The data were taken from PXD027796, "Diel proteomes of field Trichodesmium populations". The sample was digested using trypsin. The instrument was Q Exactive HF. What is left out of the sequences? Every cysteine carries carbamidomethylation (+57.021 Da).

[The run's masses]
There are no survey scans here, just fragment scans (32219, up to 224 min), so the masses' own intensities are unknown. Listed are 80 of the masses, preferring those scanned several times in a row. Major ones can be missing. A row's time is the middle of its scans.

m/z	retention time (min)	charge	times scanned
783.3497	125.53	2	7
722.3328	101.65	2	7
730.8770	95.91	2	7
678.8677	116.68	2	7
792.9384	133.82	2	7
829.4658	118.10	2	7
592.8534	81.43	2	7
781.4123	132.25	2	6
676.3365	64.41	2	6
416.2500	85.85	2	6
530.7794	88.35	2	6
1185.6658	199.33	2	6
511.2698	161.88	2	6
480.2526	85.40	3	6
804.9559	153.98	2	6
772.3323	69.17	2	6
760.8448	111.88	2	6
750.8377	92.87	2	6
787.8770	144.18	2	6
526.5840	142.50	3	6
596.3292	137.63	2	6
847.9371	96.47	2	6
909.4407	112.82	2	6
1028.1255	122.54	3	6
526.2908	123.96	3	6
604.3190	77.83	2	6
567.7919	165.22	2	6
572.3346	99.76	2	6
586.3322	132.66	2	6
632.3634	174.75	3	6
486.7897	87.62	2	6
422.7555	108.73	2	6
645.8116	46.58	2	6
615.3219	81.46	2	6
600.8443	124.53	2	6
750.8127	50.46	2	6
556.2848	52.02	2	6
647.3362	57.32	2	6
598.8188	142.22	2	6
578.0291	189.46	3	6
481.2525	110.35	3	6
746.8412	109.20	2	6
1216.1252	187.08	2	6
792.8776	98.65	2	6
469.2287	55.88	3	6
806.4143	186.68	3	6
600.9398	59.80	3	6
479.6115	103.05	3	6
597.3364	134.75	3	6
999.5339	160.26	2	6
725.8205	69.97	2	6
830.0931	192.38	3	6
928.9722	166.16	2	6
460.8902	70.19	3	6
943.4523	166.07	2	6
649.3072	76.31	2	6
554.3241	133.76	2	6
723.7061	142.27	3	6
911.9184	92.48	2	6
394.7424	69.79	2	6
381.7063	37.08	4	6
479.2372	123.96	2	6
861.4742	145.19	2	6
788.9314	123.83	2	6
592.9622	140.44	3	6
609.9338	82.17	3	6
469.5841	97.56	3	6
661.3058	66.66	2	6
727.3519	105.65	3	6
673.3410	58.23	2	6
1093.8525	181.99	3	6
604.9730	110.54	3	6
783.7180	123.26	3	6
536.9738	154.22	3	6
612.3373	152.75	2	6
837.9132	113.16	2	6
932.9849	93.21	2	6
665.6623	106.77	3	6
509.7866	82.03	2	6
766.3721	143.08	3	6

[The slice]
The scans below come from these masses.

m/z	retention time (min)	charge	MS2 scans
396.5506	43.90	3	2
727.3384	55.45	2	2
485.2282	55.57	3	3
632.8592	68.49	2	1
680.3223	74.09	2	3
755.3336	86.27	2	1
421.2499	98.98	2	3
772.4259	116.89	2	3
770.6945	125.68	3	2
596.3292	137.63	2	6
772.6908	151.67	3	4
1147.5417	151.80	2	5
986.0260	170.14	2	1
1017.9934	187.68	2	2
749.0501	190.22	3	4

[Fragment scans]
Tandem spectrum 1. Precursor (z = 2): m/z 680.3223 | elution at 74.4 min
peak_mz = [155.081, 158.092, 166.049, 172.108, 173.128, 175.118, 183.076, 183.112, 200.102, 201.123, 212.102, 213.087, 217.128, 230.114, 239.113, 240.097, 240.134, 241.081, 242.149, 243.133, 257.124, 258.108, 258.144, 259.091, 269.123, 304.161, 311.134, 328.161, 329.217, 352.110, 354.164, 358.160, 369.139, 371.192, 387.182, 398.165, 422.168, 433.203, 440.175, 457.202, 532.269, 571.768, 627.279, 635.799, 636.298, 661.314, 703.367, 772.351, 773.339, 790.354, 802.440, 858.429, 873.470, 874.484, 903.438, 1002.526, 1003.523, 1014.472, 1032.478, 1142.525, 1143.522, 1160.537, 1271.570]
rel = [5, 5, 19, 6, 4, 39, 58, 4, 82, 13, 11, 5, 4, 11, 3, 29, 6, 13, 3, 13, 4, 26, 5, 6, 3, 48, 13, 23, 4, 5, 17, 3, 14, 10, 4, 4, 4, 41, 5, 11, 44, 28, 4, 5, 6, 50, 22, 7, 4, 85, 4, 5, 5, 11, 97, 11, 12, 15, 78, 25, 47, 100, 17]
Ranked matches:
* AQQELEEAE[+14.0157]E[+14.0157]R - 55%
* AQQELEE[+14.0157]AE[+14.0157]ER - 10%
Positional isomers that this scan does not fully resolve.
Labelled peaks under the best match:
mz,ion
175.12,y1+
532.27,y4+
661.31,y5+
790.35,y6+
903.44,y7+
1032.48,y8+
1160.54,y9+
200.10,b2+
328.16,b3+
457.20,b4+
158.09,y1-NH3+
772.35,y6-H2O+
1014.47,y8-H2O+
1142.53,y9-H2O+
571.77,y9-H2O++
1271.57,y10-NH3+
635.80,y10-H2O++
183.08,b2-NH3+
311.13,b3-NH3+
440.18,b4-NH3+
172.11,a2+
230.11,internal-QE-CO
240.10,internal-QE-H2O
241.08,internal-EE-H2O
243.13,internal-EL
257.12,internal-QQ
258.11,internal-QE
259.09,internal-EE
358.16,internal-AE[+14.0157]E[+14.0157]
371.19,internal-QEL
636.30,y10-H2O++ 13C

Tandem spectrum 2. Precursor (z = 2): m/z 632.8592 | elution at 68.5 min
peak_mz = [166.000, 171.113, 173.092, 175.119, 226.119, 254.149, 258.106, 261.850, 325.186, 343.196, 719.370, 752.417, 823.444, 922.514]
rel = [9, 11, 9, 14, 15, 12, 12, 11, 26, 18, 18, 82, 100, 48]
Ranked matches:
* VATAVAGAVAHAAR - 90%
Labelled peaks:
mz,ion
175.12,y1+
752.42,y8+
823.44,y9+
922.51,y10+
171.11,b2+
343.20,b4+
254.15,b3-H2O+
325.19,b4-H2O+
173.09,internal-AT

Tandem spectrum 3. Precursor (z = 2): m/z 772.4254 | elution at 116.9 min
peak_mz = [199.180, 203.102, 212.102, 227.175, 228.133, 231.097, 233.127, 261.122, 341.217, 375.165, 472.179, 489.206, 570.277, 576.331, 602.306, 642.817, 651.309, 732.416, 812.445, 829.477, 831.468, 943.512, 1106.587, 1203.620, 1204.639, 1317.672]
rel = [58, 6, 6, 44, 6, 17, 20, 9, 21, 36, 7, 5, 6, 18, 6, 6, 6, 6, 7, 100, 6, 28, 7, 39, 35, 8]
Ranked matches:
* IINPYNPGVTNTIK - 99%
Labelled peaks:
mz,ion
576.33,y5+
732.42,y7+
829.48,y8+
943.51,y9+
1106.59,y10+
1203.62,y11+
1317.67,y12+
227.18,b2+
341.22,b3+
812.45,b7+
199.18,a2+
212.10,internal-NP
228.13,internal-IN
233.13,internal-PY-CO
261.12,internal-PY
375.17,internal-NPY
489.21,internal-NPYN

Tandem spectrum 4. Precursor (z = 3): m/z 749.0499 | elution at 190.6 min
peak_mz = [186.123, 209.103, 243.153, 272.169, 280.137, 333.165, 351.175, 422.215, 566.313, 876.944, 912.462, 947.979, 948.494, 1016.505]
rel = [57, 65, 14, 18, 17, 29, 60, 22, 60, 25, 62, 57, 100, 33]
Ranked matches:
* NVHAAYTLEDFVQSLERPR - 90%
Labelled peaks:
mz,ion
272.17,y2+
566.31,y9++
876.94,y14++
912.46,y15++
947.98,y16++
1016.51,y17++
351.18,b3+
422.22,b4+
333.17,b3-H2O+
186.12,a2+
209.10,internal-HA
280.14,internal-HAA

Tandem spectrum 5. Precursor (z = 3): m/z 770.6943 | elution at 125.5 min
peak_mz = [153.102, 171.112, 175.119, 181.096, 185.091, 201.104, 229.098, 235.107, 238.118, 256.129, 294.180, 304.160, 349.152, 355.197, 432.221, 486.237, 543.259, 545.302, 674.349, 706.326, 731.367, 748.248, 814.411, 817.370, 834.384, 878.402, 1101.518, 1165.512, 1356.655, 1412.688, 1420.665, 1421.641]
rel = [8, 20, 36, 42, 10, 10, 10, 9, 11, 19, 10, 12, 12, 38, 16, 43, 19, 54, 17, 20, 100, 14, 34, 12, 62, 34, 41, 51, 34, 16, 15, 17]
Ranked matches:
* MPSAVGYQPTLGTEM[+15.9949]GELQER - 99%
Labelled peaks:
mz,ion
175.12,y1+
304.16,y2+
432.22,y3+
545.30,y4+
674.35,y5+
731.37,y6+
878.40,y7+
1165.51,y10+
229.10,b2+
486.24,b5+
543.26,b6+
706.33,b7+
834.38,b8+
1101.52,y10-CH4SO+
201.10,a2+
171.11,internal-AV
185.09,internal-PS
238.12,internal-PSA-H2O
256.13,internal-PSA
349.15,internal-GYQ
355.20,internal-PSAV

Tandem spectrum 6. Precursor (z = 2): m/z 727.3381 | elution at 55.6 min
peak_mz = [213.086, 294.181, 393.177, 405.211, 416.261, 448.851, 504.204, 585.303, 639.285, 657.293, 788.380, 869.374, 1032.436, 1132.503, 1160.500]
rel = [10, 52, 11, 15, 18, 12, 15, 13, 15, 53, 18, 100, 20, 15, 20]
Ranked matches:
* EREQNPDYQFK - 90%
Labelled peaks:
mz,ion
294.18,y2+
585.30,y4+
657.29,b5+
869.37,b7+
1032.44,b8+
1160.50,b9+
405.21,y3-NH3+
639.29,b5-H2O+
1132.50,a9+
213.09,internal-PD

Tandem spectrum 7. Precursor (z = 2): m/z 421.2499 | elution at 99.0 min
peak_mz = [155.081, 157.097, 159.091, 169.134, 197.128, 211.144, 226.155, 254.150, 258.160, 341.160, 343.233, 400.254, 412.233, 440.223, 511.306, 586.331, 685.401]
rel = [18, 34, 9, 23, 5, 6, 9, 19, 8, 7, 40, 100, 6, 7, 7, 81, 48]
Ranked matches:
* GVVWGPVK - 99%
Labelled peaks:
mz,ion
343.23,y3+
400.25,y4+
586.33,y5+
685.40,y6+
157.10,b2+
155.08,internal-GP
169.13,internal-PV-CO
197.13,internal-PV
254.15,internal-GPV
341.16,internal-WGP
159.09,immonium W

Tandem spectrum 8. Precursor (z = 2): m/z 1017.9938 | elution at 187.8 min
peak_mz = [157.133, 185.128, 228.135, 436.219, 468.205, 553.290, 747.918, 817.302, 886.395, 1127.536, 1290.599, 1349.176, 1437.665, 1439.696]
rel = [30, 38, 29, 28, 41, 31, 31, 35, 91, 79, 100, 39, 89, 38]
Ranked matches:
* ALADNLFYLQGTYESMAK - 90%
Labelled peaks:
mz,ion
436.22,y4+
886.40,y8+
1127.54,y10+
1290.60,y11+
1437.67,y12+
185.13,b2+
468.21,b5-NH3+
157.13,a2+
228.14,internal-NL

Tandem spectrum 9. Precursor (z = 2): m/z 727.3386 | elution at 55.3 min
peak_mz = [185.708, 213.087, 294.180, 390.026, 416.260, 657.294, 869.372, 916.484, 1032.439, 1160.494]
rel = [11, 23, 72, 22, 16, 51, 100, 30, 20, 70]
The same precursor as scan 6 and at about the same time. Shared peaks include scan 6's b5+, b7+, b8+, b9+ and y2+.
Ranked matches:
* EREQNPDYQFK - 90%
Labelled peaks:
mz,ion
294.18,y2+
657.29,b5+
869.37,b7+
1032.44,b8+
1160.49,b9+
213.09,internal-PD

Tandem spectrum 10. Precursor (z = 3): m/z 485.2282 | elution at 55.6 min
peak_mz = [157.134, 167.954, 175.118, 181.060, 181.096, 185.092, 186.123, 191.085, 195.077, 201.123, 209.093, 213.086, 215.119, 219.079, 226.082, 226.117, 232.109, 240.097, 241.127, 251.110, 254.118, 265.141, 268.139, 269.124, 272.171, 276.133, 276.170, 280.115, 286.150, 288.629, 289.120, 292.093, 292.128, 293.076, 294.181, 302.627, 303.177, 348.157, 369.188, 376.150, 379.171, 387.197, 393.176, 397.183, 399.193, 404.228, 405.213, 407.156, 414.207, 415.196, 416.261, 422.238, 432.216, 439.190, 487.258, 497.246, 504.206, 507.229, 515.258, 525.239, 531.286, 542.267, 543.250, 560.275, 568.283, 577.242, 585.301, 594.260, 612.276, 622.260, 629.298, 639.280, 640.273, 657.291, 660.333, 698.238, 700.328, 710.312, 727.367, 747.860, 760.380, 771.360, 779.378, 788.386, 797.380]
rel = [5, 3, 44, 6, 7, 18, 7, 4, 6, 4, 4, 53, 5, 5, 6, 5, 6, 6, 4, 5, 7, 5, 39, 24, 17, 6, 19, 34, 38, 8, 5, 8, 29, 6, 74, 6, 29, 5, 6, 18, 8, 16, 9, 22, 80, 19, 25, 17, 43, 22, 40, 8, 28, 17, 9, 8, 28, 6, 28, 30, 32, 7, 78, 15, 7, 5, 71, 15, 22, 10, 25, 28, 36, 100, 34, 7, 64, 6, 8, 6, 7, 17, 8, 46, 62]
The same neutral mass as scan 6, in a different charge state and at about the same time. The peaks in common include scan 6's b5+, y2+ and y4+.
Ranked matches:
* EREQNPDYQFK - 99%
Labelled peaks:
mz,ion
294.18,y2+
422.24,y3+
585.30,y4+
700.33,y5+
797.38,y6+
399.19,y6++
286.15,b2+
415.20,b3+
543.25,b4+
657.29,b5+
276.17,y2-H2O+
404.23,y3-H2O+
405.21,y3-NH3+
268.14,b2-H2O+
269.12,b2-NH3+
397.18,b3-H2O+
525.24,b4-H2O+
639.28,b5-H2O+
640.27,b5-NH3+
387.20,a3+
515.26,a4+
629.30,a5+
185.09,internal-PD-CO
213.09,internal-PD
276.13,internal-QF
292.13,internal-YQ
376.15,internal-PDY
407.16,internal-DYQ
414.21,internal-REQ
504.21,internal-PDYQ

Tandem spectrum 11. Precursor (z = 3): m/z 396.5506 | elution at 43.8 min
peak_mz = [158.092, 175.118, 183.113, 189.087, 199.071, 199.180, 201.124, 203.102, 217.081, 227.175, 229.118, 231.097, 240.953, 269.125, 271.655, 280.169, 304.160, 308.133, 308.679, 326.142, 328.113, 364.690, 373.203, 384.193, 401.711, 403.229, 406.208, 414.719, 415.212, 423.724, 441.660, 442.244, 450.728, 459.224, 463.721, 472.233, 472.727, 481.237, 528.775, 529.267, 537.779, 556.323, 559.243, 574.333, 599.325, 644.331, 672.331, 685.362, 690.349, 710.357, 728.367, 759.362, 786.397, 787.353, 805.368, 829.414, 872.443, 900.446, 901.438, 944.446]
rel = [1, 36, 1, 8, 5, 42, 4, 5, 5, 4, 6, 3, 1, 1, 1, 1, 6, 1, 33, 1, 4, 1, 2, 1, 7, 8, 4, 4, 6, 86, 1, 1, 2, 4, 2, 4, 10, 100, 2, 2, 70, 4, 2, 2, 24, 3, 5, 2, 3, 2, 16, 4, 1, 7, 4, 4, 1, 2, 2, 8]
Ranked matches:
* IIDTEGRVER - 99%
Labelled peaks:
mz,ion
175.12,y1+
304.16,y2+
403.23,y3+
280.17,y4++
308.68,y5++
373.20,y6++
423.72,y7++
481.24,y8++
537.78,y9++
227.18,b2+
158.09,y1-NH3+
271.66,y4-NH3++
599.33,y5-NH3+
728.37,y6-NH3+
364.69,y6-NH3++
829.41,y7-NH3+
414.72,y7-H2O++
415.21,y7-NH3++
944.45,y8-NH3+
472.23,y8-H2O++
472.73,y8-NH3++
528.78,y9-H2O++
529.27,y9-NH3++
199.18,a2+
189.09,internal-DT-CO
199.07,internal-DT-H2O
201.12,internal-ID-CO
203.10,internal-TE-CO
217.08,internal-DT
229.12,internal-ID
231.10,internal-TE

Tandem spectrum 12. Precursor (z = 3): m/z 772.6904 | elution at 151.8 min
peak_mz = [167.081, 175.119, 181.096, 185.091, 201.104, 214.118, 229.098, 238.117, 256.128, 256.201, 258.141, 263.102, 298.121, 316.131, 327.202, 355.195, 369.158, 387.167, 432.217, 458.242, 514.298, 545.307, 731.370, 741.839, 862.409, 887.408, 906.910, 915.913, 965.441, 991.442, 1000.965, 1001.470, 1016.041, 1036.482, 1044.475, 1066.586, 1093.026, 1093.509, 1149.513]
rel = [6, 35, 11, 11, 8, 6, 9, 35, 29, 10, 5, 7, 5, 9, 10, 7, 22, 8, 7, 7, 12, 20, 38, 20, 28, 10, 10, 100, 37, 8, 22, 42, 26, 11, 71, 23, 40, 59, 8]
Ranked matches: no peptide assigned

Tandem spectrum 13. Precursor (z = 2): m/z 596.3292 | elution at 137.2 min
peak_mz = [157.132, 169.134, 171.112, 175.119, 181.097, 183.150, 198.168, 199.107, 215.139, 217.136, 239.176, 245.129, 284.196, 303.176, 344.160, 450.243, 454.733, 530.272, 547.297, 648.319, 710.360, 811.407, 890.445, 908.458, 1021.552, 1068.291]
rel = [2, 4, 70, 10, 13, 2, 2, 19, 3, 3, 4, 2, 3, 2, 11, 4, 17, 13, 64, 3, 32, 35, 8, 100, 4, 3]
Ranked matches:
* VALPTYPFQR - 99%
Labelled peaks:
mz,ion
175.12,y1+
303.18,y2+
450.24,y3+
547.30,y4+
710.36,y5+
811.41,y6+
908.46,y7+
454.73,y7++
1021.55,y8+
171.11,b2+
284.20,b3+
530.27,y4-NH3+
890.45,y7-H2O+
181.10,internal-PT-H2O
199.11,internal-PT
245.13,internal-PF

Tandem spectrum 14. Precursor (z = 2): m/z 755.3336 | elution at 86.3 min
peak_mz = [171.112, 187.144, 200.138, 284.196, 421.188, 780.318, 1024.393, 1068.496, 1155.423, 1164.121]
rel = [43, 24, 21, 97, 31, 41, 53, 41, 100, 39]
Ranked matches:
* GILAMDESNGTCNK - 90%
Labelled peaks:
mz,ion
421.19,y3+
780.32,y7+
1024.39,y9+
1155.42,y10+
171.11,b2+
284.20,b3+

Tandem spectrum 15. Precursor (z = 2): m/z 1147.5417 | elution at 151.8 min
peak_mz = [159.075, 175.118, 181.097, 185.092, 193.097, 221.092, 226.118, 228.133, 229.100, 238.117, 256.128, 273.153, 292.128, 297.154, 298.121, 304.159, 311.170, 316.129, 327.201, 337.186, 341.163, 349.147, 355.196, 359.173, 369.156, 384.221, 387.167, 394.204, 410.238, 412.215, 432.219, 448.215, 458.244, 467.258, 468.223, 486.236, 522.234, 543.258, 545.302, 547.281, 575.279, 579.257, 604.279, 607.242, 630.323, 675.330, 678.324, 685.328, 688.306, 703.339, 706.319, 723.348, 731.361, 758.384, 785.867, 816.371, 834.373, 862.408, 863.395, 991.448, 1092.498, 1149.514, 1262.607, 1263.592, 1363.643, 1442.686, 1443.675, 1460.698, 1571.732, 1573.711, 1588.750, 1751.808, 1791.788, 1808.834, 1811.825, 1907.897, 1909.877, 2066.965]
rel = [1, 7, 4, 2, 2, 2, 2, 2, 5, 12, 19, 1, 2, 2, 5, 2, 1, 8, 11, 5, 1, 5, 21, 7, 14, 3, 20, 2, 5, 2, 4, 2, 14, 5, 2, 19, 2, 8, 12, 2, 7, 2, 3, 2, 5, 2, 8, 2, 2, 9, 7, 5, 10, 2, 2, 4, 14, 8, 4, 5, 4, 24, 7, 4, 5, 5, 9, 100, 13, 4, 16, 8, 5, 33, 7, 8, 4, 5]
Against scan 5, the neutral mass is about 15.99 Da lighter. Shared peaks include that scan's b6+, b7+, b8+, y1+, y2+, y3+, y4+ and y6+. Moved by the same mass: scan 5's y7+ to 862.41, y10+ to 1149.51.
Ranked matches:
* MPSAVGYQPTLGTEMGELQER - 99%
Labelled peaks:
mz,ion
175.12,y1+
304.16,y2+
432.22,y3+
545.30,y4+
731.36,y6+
862.41,y7+
991.45,y8+
1092.50,y9+
1149.51,y10+
1262.61,y11+
1363.64,y12+
1460.70,y13+
1588.75,y14+
1751.81,y15+
1808.83,y16+
1907.90,y17+
229.10,b2+
316.13,b3+
387.17,b4+
486.24,b5+
543.26,b6+
706.32,b7+
834.37,b8+
1442.69,y13-H2O+
1443.68,y13-NH3+
1571.73,y14-NH3+
785.87,y14-H2O++
1791.79,y16-NH3+
298.12,b3-H2O+
369.16,b4-H2O+
468.22,b5-H2O+
688.31,b7-H2O+
816.37,b8-H2O+
359.17,a4+
458.24,a5+
678.32,a7+
159.08,internal-SA
185.09,internal-PS
193.10,internal-GY-CO
221.09,internal-GY
226.12,internal-QP
228.13,internal-AVG
238.12,internal-PSA-H2O
256.13,internal-PSA
292.13,internal-YQ
349.15,internal-GYQ
355.20,internal-PSAV
412.22,internal-PSAVG
448.22,internal-VGYQ
575.28,internal-PSAVGY

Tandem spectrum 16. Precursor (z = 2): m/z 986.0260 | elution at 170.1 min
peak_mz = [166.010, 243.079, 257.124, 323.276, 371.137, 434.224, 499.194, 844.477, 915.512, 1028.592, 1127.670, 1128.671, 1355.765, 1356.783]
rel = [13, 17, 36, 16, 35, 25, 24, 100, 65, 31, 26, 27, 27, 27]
Ranked matches:
* EMQQVEVVIAPSLLTEGK - 90%
Labelled peaks:
mz,ion
434.22,y4+
844.48,y8+
915.51,y9+
1028.59,y10+
1127.67,y11+
1355.77,y13+
243.08,b2-H2O+
371.14,b3-H2O+
499.19,b4-H2O+
257.12,internal-QQ
1128.67,y11+ 13C

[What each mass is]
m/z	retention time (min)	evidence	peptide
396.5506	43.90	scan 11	IIDTEGRVER
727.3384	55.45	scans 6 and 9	EREQNPDYQFK
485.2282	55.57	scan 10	EREQNPDYQFK
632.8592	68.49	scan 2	VATAVAGAVAHAAR
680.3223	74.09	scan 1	AQQELEEAE[+14.0157]E[+14.0157]R (uncertain)
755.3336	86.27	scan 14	GILAMDESNGTCNK
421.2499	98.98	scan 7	GVVWGPVK
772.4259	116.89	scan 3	IINPYNPGVTNTIK
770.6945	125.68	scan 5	MPSAVGYQPTLGTEM[+15.9949]GELQER
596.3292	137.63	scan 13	VALPTYPFQR
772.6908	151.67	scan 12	unassigned
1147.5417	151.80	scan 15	MPSAVGYQPTLGTEMGELQER
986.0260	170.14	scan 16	EMQQVEVVIAPSLLTEGK
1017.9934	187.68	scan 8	ALADNLFYLQGTYESMAK
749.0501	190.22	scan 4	NVHAAYTLEDFVQSLERPR